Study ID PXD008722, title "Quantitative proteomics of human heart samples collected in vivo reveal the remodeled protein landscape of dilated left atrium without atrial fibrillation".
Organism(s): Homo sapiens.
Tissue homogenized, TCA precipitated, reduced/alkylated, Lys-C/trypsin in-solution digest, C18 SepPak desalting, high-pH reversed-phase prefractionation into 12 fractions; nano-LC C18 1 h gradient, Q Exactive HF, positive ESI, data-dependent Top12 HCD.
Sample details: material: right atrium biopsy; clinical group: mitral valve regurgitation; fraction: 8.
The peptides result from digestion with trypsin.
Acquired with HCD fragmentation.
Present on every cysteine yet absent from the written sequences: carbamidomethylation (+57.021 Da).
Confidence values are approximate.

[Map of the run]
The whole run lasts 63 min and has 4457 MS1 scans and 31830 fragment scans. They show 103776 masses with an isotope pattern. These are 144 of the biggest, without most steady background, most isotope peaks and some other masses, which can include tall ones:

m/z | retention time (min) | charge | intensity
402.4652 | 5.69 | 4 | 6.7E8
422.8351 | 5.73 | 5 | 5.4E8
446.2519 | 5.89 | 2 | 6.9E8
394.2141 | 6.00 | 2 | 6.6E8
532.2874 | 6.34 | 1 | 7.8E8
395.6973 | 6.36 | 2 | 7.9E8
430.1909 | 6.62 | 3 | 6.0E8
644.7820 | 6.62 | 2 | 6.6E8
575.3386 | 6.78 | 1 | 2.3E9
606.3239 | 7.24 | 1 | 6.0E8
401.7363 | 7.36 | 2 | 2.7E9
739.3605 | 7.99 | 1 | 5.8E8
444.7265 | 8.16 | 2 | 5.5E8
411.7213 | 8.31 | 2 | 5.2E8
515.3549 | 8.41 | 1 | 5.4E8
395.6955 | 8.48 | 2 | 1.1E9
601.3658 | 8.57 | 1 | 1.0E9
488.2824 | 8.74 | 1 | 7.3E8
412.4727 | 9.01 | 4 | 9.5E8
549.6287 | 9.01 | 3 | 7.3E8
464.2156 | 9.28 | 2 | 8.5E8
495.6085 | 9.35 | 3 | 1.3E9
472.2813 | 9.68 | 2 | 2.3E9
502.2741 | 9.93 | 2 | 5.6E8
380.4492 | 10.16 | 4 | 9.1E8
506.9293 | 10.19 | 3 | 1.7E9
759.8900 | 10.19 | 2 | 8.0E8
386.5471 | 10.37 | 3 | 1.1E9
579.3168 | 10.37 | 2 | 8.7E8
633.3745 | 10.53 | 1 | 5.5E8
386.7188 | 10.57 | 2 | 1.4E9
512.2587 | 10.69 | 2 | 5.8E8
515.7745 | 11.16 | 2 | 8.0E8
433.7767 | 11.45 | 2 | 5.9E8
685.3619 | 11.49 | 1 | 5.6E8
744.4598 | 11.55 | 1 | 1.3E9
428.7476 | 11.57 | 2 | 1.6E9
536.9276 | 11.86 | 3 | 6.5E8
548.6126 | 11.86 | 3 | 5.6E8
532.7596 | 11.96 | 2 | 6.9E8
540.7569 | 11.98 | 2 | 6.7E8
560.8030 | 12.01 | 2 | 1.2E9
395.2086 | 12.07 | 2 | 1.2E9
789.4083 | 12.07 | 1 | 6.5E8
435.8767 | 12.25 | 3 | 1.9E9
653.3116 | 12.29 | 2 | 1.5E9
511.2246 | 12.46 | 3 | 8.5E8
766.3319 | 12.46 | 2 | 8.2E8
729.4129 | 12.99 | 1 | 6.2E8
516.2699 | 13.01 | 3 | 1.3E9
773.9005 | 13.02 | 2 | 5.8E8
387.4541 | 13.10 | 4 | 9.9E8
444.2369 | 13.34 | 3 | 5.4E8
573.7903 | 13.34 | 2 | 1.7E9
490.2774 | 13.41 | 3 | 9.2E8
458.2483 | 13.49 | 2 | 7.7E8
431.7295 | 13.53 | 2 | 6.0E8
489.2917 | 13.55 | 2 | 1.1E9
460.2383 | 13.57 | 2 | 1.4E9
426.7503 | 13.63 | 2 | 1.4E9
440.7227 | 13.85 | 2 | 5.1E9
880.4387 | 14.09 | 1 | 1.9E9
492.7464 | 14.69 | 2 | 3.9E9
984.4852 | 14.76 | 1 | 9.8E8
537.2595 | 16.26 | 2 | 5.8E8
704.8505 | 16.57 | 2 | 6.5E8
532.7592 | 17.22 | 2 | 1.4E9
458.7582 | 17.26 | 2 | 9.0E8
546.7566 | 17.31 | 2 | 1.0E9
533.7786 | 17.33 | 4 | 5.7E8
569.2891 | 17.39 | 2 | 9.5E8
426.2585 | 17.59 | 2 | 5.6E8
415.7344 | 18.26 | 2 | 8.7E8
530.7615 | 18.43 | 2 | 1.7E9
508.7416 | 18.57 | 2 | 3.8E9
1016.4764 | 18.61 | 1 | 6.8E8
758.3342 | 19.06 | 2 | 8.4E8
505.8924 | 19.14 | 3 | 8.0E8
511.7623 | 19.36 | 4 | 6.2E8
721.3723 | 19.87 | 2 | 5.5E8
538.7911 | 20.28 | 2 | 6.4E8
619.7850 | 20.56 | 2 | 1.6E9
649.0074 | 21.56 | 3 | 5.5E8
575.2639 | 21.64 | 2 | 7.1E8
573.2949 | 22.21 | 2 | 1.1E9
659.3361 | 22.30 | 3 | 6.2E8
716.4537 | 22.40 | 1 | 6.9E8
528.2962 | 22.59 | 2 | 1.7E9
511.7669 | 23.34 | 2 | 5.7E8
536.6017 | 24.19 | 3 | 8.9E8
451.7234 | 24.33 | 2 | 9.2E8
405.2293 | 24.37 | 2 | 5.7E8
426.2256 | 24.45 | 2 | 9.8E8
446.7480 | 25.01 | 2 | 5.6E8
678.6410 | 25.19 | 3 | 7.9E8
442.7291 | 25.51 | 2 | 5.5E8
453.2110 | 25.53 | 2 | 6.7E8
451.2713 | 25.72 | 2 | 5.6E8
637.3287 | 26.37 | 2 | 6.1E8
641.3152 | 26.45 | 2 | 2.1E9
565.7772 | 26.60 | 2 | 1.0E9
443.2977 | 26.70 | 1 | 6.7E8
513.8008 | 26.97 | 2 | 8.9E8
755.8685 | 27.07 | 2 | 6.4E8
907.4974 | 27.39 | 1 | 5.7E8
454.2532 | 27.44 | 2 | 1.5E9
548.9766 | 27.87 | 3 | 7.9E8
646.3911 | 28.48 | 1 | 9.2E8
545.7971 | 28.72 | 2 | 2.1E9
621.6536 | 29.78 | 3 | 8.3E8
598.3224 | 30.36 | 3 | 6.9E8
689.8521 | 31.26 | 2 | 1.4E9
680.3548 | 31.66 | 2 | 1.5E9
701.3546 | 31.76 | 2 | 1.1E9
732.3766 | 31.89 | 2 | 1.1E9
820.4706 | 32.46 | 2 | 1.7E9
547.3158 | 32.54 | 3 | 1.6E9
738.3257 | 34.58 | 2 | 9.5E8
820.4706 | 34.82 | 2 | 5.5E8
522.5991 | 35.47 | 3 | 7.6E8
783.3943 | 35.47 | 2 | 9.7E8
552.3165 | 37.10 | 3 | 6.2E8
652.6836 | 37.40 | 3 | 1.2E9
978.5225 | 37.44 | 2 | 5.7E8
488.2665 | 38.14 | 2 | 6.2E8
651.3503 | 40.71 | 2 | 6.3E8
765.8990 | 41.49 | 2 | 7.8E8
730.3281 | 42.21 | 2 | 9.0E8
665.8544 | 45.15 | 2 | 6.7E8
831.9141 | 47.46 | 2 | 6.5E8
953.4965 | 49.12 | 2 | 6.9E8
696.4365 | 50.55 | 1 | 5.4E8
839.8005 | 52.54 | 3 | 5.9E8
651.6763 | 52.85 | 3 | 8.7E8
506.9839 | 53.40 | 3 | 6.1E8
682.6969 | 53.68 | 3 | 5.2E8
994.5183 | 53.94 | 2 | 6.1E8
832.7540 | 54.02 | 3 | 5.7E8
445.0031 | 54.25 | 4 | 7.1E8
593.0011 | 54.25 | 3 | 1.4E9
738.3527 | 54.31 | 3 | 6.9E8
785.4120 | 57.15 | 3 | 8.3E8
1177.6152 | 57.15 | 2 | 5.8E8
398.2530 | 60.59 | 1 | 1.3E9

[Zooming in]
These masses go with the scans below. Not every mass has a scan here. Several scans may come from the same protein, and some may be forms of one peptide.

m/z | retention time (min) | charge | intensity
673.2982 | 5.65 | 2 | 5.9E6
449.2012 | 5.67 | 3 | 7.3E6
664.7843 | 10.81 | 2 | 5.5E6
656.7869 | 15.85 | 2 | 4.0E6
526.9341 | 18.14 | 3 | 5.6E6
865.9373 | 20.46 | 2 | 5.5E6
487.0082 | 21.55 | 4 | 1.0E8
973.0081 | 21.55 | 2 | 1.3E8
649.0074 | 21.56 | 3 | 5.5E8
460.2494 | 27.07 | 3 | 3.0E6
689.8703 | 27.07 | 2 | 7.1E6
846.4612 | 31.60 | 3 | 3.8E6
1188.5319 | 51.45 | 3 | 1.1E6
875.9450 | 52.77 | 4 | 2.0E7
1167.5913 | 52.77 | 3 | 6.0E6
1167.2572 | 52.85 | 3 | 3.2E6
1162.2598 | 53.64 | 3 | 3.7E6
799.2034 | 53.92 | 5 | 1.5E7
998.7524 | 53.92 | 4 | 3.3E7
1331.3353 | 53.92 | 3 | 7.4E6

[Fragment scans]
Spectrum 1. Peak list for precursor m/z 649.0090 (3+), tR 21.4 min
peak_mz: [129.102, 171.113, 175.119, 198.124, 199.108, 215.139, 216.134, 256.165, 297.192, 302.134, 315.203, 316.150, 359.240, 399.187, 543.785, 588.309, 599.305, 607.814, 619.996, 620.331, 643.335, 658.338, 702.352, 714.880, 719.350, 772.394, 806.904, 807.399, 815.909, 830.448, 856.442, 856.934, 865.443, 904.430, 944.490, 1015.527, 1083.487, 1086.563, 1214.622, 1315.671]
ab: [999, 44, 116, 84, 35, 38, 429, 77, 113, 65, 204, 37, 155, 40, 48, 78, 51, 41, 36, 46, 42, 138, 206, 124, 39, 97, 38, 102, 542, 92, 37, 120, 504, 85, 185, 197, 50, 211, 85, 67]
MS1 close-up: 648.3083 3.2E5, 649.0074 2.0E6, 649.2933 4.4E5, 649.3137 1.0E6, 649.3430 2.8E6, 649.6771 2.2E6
Fragment ions:
m/z 175.119: y1
m/z 198.124: b2-H2O
m/z 199.108: b2-NH3
m/z 215.139: int LT
m/z 216.134: b2
m/z 297.192: b3-H2O
m/z 302.134: int VSD
m/z 315.203: b3
m/z 316.150: int SDL
m/z 359.240: y3
m/z 543.785: y10^2
m/z 588.309: y5
m/z 599.305: y11-NH3^2
m/z 607.814: y11^2
m/z 619.996: y17^3
m/z 620.331: y17^3+i
m/z 643.335: prec-NH3^3
m/z 658.338: y12^2
m/z 702.352: y6
m/z 714.880: y13^2
m/z 772.394: y14^2
m/z 806.904: y15-H2O^2
m/z 807.399: y15-NH3^2
m/z 815.909: y15^2
m/z 830.448: y7
m/z 856.442: y16-H2O^2
m/z 856.934: y16-NH3^2
m/z 865.443: y16^2
m/z 944.490: y8
m/z 1015.527: y9
m/z 1086.563: y10
m/z 1214.622: y11
m/z 1315.671: y12
Suggested sequence: SKVSDLTQAANKNNDALR [confident, 99%]

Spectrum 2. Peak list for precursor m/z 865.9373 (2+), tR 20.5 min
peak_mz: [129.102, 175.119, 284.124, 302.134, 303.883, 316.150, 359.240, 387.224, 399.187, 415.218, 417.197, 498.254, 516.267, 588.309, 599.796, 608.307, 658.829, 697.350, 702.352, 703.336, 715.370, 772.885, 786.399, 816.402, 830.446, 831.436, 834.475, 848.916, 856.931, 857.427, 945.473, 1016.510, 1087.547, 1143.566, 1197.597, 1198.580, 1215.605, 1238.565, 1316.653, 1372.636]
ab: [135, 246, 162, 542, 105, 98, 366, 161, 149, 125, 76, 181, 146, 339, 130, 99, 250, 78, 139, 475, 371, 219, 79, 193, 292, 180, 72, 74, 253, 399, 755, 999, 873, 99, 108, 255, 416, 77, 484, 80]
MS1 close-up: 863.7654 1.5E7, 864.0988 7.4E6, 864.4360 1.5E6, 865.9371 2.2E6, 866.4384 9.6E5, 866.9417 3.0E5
Against scan 1, this peptide measures about 214.15 Da lighter. Shared peaks include scan 1's y1, y3 and y5.
Fragment ions:
m/z 175.119: y1
m/z 284.124: b3-H2O
m/z 302.134: b3
m/z 316.150: int SDL
m/z 359.240: y3
m/z 387.224: a4
m/z 415.218: b4
m/z 417.197: int SDLT
m/z 498.254: b5-H2O
m/z 516.267: b5
m/z 588.309: y5
m/z 599.796: y11-NH3^2
m/z 608.307: y11^2
m/z 658.829: y12^2
m/z 697.350: b7-H2O
m/z 703.336: y6
m/z 772.885: y14^2
m/z 786.399: b8
m/z 816.402: y15^2
m/z 831.436: y7
m/z 856.931: prec-H2O^2
m/z 857.427: prec-NH3^2
m/z 945.473: y8
m/z 1016.510: y9
m/z 1087.547: y10
m/z 1143.566: b11
m/z 1197.597: y11-H2O
m/z 1198.580: y11-NH3
m/z 1215.605: y11
m/z 1316.653: y12
m/z 1372.636: b13
Suggested sequence: VSDLTQAANKN[Deamidated]NDALR [likely, 65%] / VSDLTQAAN[Deamidated]KNNDALR [unlikely, 35%]
Same sequence; the site is what is uncertain.

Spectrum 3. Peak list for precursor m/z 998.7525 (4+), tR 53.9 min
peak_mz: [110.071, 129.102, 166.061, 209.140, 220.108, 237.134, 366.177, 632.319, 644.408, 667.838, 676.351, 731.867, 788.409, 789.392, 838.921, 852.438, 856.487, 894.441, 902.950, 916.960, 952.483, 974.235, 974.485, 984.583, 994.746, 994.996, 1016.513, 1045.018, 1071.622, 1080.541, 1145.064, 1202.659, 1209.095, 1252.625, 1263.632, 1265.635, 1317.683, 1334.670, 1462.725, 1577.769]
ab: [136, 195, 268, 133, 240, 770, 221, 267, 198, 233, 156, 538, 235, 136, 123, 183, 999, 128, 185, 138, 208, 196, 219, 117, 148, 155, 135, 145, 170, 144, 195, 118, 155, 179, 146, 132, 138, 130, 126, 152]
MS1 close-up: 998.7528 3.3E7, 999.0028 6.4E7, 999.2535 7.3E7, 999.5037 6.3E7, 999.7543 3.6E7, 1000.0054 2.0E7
Fragment ions:
m/z 110.071: H immonium
m/z 209.140: a2
m/z 237.134: b2
m/z 366.177: b3
m/z 632.319: b10^2
m/z 644.408: y6
m/z 667.838: b11^2
m/z 731.867: b12^2
m/z 788.409: b13^2
m/z 789.392: y14^2
m/z 838.921: y15^2
m/z 852.438: b14^2
m/z 856.487: y8
m/z 894.441: y16-NH3^2
m/z 902.950: y16^2
m/z 916.960: b15^2
m/z 952.483: y17^2
m/z 984.583: y9
m/z 1016.513: y18^2
m/z 1045.018: b17^2
m/z 1071.622: y10
m/z 1080.541: y19^2
m/z 1145.064: y20^2
m/z 1202.659: y11
m/z 1209.095: y21^2
m/z 1252.625: y32^3
m/z 1263.632: b10
m/z 1265.635: y22^2
m/z 1317.683: y12
m/z 1334.670: b11
m/z 1462.725: b12
m/z 1577.769: y14
Suggested sequence: VHEEEIRELQAQLQEQQVQVEMDMSKPDLTAALR [confident, 99%]

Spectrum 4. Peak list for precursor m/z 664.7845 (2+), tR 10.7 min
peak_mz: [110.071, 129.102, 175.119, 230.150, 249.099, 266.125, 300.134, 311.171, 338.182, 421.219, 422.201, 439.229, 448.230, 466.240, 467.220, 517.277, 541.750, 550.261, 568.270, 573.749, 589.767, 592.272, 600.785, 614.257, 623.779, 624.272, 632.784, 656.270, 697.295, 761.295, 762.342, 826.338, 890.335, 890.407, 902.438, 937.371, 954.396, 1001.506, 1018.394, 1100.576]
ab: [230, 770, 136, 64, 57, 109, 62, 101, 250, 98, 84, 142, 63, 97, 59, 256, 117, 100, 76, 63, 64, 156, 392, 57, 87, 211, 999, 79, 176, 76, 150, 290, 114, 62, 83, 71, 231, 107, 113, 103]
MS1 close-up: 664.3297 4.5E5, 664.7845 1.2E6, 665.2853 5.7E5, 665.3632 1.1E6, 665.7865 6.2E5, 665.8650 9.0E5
Fragment ions:
m/z 175.119: y1
m/z 311.171: b3
m/z 338.182: y2
m/z 421.219: b4-H2O
m/z 422.201: b4-NH3
m/z 439.229: b4
m/z 467.220: y3
m/z 541.750: y8-CH4SO^2
m/z 550.261: b5-H2O
m/z 568.270: b5
m/z 573.749: y8^2
m/z 614.257: y4
m/z 632.784: prec-CH4SO^2
m/z 656.270: prec-NH3^2
m/z 697.295: b6-H2O
m/z 761.295: y5
m/z 826.338: y6-CH4SO
m/z 890.335: y6
m/z 954.396: y7-CH4SO
m/z 1018.394: y7
Suggested sequence: [Gln->pyro-Glu]-QAKQEM[Oxidation]M[Oxidation]EYR [confident, 99%]

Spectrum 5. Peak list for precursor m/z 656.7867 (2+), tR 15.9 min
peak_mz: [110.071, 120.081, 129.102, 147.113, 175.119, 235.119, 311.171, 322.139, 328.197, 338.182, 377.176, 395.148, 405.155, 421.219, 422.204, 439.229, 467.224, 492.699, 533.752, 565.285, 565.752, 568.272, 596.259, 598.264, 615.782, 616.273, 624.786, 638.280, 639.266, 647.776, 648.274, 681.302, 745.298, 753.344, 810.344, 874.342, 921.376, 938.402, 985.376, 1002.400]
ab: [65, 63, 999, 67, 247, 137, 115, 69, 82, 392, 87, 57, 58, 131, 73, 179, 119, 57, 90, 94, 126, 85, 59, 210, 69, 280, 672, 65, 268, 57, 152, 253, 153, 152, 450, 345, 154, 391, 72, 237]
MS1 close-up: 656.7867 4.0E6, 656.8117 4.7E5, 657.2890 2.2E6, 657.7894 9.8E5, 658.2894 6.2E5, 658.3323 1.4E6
Relative to scan 4, this peptide measures about 16.00 Da lighter. Shared peaks include scan 4's b3, b4, b5, y1, y2 and y3. Moved by the same mass, divided by the ion's charge: that scan's y4 to 598.264, y5 to 745.298, y6 to 874.342, y7 to 1002.400, y8^2 to 565.752.
Fragment ions:
m/z 175.119: y1
m/z 311.171: b3
m/z 328.197: int AKQ
m/z 338.182: y2
m/z 421.219: b4-H2O
m/z 422.204: b4-NH3
m/z 439.229: b4
m/z 467.224: y3
m/z 492.699: y7-H2O^2
m/z 533.752: y8-CH4SO^2
m/z 565.752: y8^2
m/z 568.272: b5
m/z 598.264: y4
m/z 624.786: prec-CH4SO^2
m/z 647.776: prec-H2O^2
m/z 648.274: prec-NH3^2
m/z 681.302: y5-CH4SO
m/z 745.298: y5
m/z 810.344: y6-CH4SO
m/z 874.342: y6
m/z 938.402: y7-CH4SO
m/z 985.376: y7-NH3
m/z 1002.400: y7
Suggested sequence: [Gln->pyro-Glu]-QAKQEM[Oxidation]MEYR [likely, 80%] / [Gln->pyro-Glu]-QAKQEMM[Oxidation]EYR [unlikely, 20%]
Same sequence; the site is what is uncertain.

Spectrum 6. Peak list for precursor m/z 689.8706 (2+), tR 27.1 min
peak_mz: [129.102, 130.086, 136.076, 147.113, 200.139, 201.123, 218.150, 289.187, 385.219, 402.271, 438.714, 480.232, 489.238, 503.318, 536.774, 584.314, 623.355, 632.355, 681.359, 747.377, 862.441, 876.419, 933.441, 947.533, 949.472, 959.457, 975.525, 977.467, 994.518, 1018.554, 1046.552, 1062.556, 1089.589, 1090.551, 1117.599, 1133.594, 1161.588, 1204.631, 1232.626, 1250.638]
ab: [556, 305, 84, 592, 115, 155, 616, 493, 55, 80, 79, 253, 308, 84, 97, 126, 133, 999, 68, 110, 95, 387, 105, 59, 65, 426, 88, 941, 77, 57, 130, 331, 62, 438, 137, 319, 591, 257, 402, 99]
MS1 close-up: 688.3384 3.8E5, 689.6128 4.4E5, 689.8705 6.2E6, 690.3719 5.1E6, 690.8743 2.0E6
Fragment ions:
m/z 129.102: y1-H2O
m/z 130.086: y1-NH3
m/z 136.076: Y immonium
m/z 147.113: y1
m/z 200.139: y2-H2O
m/z 201.123: a2
m/z 218.150: y2
m/z 289.187: y3
m/z 385.219: b3
m/z 402.271: y4
m/z 438.714: b7^2
m/z 480.232: b8-H2O^2
m/z 489.238: b8^2
m/z 503.318: y5
m/z 536.774: b9-H2O^2
m/z 584.314: b5
m/z 623.355: y11-H2O^2
m/z 632.355: y6
m/z 681.359: prec-NH3^2
m/z 747.377: b6
m/z 876.419: b7
m/z 949.472: a8
m/z 959.457: b8-H2O
m/z 977.467: b8
m/z 994.518: y9
m/z 1062.556: a9
m/z 1090.551: b9
m/z 1133.594: y10-NH3
m/z 1161.588: b10
m/z 1204.631: a11
m/z 1232.626: b11
Suggested sequence: DIRAQYETIAAK [confident, 99%]

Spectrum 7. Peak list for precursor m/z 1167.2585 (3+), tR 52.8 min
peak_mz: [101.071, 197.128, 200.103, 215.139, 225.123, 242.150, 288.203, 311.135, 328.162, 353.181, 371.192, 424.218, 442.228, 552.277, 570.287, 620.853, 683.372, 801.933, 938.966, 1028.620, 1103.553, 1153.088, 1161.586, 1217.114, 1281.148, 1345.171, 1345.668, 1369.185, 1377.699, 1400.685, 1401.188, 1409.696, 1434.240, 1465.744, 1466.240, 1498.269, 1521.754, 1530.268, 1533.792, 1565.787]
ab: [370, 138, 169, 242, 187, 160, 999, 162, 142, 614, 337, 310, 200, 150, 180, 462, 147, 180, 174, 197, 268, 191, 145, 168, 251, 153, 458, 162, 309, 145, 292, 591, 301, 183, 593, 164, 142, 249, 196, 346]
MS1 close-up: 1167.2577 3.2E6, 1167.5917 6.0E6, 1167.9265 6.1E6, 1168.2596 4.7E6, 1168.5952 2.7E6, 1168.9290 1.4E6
Fragment ions:
m/z 101.071: Q immonium
m/z 200.103: int QA
m/z 215.139: a2
m/z 225.123: b2-H2O
m/z 242.150: int LQ
m/z 288.203: y2
m/z 328.162: int QAQ
m/z 353.181: b3-H2O
m/z 371.192: b3
m/z 424.218: b4-H2O
m/z 442.228: b4
m/z 552.277: b5-H2O
m/z 570.287: b5
m/z 620.853: y11^2
m/z 683.372: b6
m/z 801.933: y14^2
m/z 1028.620: y9
m/z 1161.586: prec-NH3^3
m/z 1345.171: y23^2
m/z 1345.668: y23^2+i
m/z 1400.685: y24-NH3^2
m/z 1401.188: y24-NH3^2+i
m/z 1465.744: y25^2
m/z 1466.240: y25^2+i
Suggested sequence: ELQAQLQEQQVQVEMDM[Oxidation]SKPDLTAALRDIR [probable, 85%] / something else [unlikely, 15%]

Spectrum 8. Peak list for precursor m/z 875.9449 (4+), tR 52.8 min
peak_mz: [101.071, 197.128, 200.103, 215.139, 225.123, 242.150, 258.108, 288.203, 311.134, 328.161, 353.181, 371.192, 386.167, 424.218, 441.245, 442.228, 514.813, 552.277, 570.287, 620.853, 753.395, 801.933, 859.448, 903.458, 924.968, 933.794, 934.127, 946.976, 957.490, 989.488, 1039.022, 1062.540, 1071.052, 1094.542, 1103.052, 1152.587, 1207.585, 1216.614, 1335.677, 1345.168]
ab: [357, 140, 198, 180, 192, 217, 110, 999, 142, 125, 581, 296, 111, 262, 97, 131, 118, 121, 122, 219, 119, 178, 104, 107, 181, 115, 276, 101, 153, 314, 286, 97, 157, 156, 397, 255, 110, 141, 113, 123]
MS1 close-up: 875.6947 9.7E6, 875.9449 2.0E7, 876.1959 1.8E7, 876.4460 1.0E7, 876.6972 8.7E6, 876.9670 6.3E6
Fragment ions:
m/z 101.071: Q immonium
m/z 200.103: int QA
m/z 215.139: a2
m/z 225.123: b2-H2O
m/z 242.150: int LQ
m/z 258.108: int QE
m/z 288.203: y2
m/z 328.161: int QAQ
m/z 353.181: b3-H2O
m/z 371.192: b3
m/z 386.167: int QEQ
m/z 424.218: b4-H2O
m/z 441.245: int LQAQ
m/z 442.228: b4
m/z 514.813: y9^2
m/z 552.277: b5-H2O
m/z 570.287: b5
m/z 620.853: y11^2
m/z 801.933: y14^2
m/z 859.448: y15^2
m/z 924.968: y16^2
m/z 957.490: y17-CH4SO^2
m/z 989.488: y17^2
m/z 1039.022: y18^2
m/z 1071.052: y19-CH4SO^2
m/z 1094.542: y19-NH3^2
m/z 1103.052: y19^2
m/z 1152.587: y20^2
m/z 1216.614: y21^2
m/z 1345.168: y23^2
Suggested sequence: ELQAQLQEQQVQVEMDM[Oxidation]SKPDLTAALRDIR picked at isotope +1 [confident, 98%]

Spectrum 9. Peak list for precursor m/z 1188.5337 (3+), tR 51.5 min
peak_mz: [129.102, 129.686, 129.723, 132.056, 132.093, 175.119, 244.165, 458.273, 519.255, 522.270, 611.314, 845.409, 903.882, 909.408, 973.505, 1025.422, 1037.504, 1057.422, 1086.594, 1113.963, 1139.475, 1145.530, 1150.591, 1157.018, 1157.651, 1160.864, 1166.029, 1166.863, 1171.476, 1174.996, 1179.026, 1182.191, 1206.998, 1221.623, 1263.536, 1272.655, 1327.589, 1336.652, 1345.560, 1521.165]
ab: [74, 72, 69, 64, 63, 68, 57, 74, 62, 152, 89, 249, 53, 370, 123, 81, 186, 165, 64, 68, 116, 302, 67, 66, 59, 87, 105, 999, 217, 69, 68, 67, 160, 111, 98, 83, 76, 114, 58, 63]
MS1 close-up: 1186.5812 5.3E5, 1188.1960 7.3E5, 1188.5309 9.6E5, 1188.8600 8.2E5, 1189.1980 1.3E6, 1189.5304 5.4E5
Fragment ions:
m/z 175.119: y1
m/z 458.273: y4-CH4SO
m/z 519.255: y9^2
m/z 522.270: y4
m/z 611.314: y11^2
m/z 845.409: y8-CH4SO
m/z 909.408: y8
m/z 973.505: y9-CH4SO
m/z 1037.504: y9
m/z 1086.594: y10-CH4SO
m/z 1150.591: y10
m/z 1221.623: y11
m/z 1272.655: y12-CH4SO
m/z 1336.652: y12
Suggested sequence: QEMMEYRHQIQSYTCEIDALKGTNDSLM[Oxidation]R [probable, 90%]

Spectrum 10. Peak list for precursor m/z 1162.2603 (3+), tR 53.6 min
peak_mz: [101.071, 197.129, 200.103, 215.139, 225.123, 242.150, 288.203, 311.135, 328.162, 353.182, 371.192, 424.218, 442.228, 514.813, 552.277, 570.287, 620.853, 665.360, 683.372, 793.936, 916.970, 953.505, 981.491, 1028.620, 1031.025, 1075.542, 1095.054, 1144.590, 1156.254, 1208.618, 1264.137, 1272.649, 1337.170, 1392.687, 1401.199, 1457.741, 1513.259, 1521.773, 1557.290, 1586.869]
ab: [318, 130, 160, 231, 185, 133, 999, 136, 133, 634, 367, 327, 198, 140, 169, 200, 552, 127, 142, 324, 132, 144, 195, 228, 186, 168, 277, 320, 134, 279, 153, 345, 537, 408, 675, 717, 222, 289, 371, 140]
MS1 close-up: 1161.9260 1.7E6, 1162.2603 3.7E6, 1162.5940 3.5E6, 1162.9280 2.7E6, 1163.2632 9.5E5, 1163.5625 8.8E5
Fragment ions:
m/z 101.071: Q immonium
m/z 200.103: int QA
m/z 215.139: a2
m/z 225.123: b2-H2O
m/z 242.150: int LQ
m/z 288.203: y2
m/z 328.162: int QAQ
m/z 353.182: b3-H2O
m/z 371.192: b3
m/z 424.218: b4-H2O
m/z 442.228: b4
m/z 514.813: y9^2
m/z 552.277: b5-H2O
m/z 570.287: b5
m/z 620.853: y11^2
m/z 665.360: b6-H2O
m/z 683.372: b6
m/z 793.936: y14^2
m/z 916.970: y16^2
m/z 981.491: y17^2
m/z 1028.620: y9
m/z 1031.025: y18^2
m/z 1095.054: y19^2
m/z 1144.590: y20^2
m/z 1156.254: prec-NH3^3
m/z 1208.618: y21^2
m/z 1264.137: y22-NH3^2
m/z 1272.649: y22^2
m/z 1337.170: y23^2
m/z 1392.687: y24-NH3^2
m/z 1401.199: y24^2
m/z 1457.741: y25^2
m/z 1513.259: y26-NH3^2
m/z 1521.773: y26^2
m/z 1557.290: y27^2
m/z 1586.869: y14
Suggested sequence: ELQAQLQEQQVQVEMDMSKPDLTAALRDIR picked at isotope +1 [confident, 99%]

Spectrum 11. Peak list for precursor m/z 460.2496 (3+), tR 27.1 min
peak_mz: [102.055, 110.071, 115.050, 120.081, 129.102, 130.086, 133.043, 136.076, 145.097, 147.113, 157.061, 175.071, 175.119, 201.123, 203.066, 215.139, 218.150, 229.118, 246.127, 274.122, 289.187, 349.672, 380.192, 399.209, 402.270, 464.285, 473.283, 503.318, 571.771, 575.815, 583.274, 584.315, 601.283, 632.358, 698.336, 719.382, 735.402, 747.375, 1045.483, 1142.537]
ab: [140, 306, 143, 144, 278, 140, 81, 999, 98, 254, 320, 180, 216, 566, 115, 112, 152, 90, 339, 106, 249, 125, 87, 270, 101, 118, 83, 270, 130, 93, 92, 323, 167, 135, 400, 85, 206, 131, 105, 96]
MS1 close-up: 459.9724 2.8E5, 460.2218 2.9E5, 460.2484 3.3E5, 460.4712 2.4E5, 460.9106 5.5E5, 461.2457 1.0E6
Same neutral mass as scan 6, in a different charge state and at about the same time. The peaks in common include scan 6's b5, b6, y1, y2, y3, y4, y5 and y6.
Fragment ions:
m/z 102.055: E immonium
m/z 129.102: y1-H2O
m/z 130.086: y1-NH3
m/z 136.076: Y immonium
m/z 145.097: y3^2
m/z 147.113: y1
m/z 201.123: a2
m/z 215.139: int TI
m/z 218.150: y2
m/z 229.118: b2
m/z 289.187: y3
m/z 402.270: y4
m/z 503.318: y5
m/z 575.815: y10^2
m/z 584.315: b5
m/z 632.358: y6
m/z 719.382: a6
m/z 747.375: b6
Suggested sequence: DIRAQYETIAAK [confident, 99%]

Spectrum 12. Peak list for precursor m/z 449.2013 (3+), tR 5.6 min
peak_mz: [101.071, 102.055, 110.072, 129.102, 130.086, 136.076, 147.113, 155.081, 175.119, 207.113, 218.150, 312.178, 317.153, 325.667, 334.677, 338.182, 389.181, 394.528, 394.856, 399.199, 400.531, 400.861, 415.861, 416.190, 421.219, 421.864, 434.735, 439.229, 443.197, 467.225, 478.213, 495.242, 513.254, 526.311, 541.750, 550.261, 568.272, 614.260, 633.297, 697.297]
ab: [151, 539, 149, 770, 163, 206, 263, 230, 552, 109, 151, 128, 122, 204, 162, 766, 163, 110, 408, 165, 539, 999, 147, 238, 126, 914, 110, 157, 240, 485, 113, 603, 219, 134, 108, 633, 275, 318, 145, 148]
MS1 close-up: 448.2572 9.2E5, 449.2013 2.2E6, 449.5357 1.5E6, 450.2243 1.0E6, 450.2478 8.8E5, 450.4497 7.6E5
Relative to scan 4, this peptide measures about 17.03 Da heavier. Recurring here: that scan's y1, y2, y3 and y4.
Fragment ions:
m/z 101.071: a1
m/z 102.055: E immonium
m/z 136.076: Y immonium
m/z 175.119: y1
m/z 338.182: y2
m/z 439.229: b4-NH3
m/z 443.197: prec-H2O^3
m/z 467.225: y3
m/z 550.261: y4-CH4SO
m/z 568.272: b5-NH3
m/z 614.260: y4
m/z 697.297: y5-CH4SO
Suggested sequence: QAKQEM[Oxidation]M[Oxidation]EYR [probable, 90%]

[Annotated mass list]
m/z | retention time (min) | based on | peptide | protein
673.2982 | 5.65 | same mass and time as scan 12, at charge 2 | QAKQEM[Oxidation]M[Oxidation]EYR | DES
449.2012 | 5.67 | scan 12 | QAKQEM[Oxidation]M[Oxidation]EYR | DES
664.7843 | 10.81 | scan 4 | [Gln->pyro-Glu]-QAKQEM[Oxidation]M[Oxidation]EYR | DES
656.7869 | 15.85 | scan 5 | [Gln->pyro-Glu]-QAKQEM[Oxidation]MEYR (site uncertain) | DES
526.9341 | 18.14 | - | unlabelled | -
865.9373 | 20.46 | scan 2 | VSDLTQAANKN[Deamidated]NDALR (site uncertain) | DES
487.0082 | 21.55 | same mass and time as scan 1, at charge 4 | SKVSDLTQAANKNNDALR | DES
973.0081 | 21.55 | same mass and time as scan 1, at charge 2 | SKVSDLTQAANKNNDALR | DES
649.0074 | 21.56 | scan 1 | SKVSDLTQAANKNNDALR | DES
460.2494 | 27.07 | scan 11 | DIRAQYETIAAK | DES
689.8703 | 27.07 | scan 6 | DIRAQYETIAAK | DES
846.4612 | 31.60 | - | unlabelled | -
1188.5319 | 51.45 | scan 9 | QEMMEYRHQIQSYTCEIDALKGTNDSLM[Oxidation]R | DES
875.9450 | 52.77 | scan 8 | ELQAQLQEQQVQVEMDM[Oxidation]SKPDLTAALRDIR picked at isotope +1 | DES
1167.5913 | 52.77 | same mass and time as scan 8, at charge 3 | ELQAQLQEQQVQVEMDM[Oxidation]SKPDLTAALRDIR picked at isotope +1 | DES
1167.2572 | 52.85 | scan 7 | ELQAQLQEQQVQVEMDM[Oxidation]SKPDLTAALRDIR | DES
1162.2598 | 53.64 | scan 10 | ELQAQLQEQQVQVEMDMSKPDLTAALRDIR picked at isotope +1 | DES
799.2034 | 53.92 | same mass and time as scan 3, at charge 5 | VHEEEIRELQAQLQEQQVQVEMDMSKPDLTAALR | DES
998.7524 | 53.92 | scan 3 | VHEEEIRELQAQLQEQQVQVEMDMSKPDLTAALR | DES
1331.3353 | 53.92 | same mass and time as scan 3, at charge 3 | VHEEEIRELQAQLQEQQVQVEMDMSKPDLTAALR | DES

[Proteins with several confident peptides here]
- Scans 1, 2, 3, 4, 5, 6, 7, 8, 9, 10, 11 and 12: 7 peptides of Desmin (DES, P17661). These scans cover residues 242-287 and 298-347 of its 470 residues.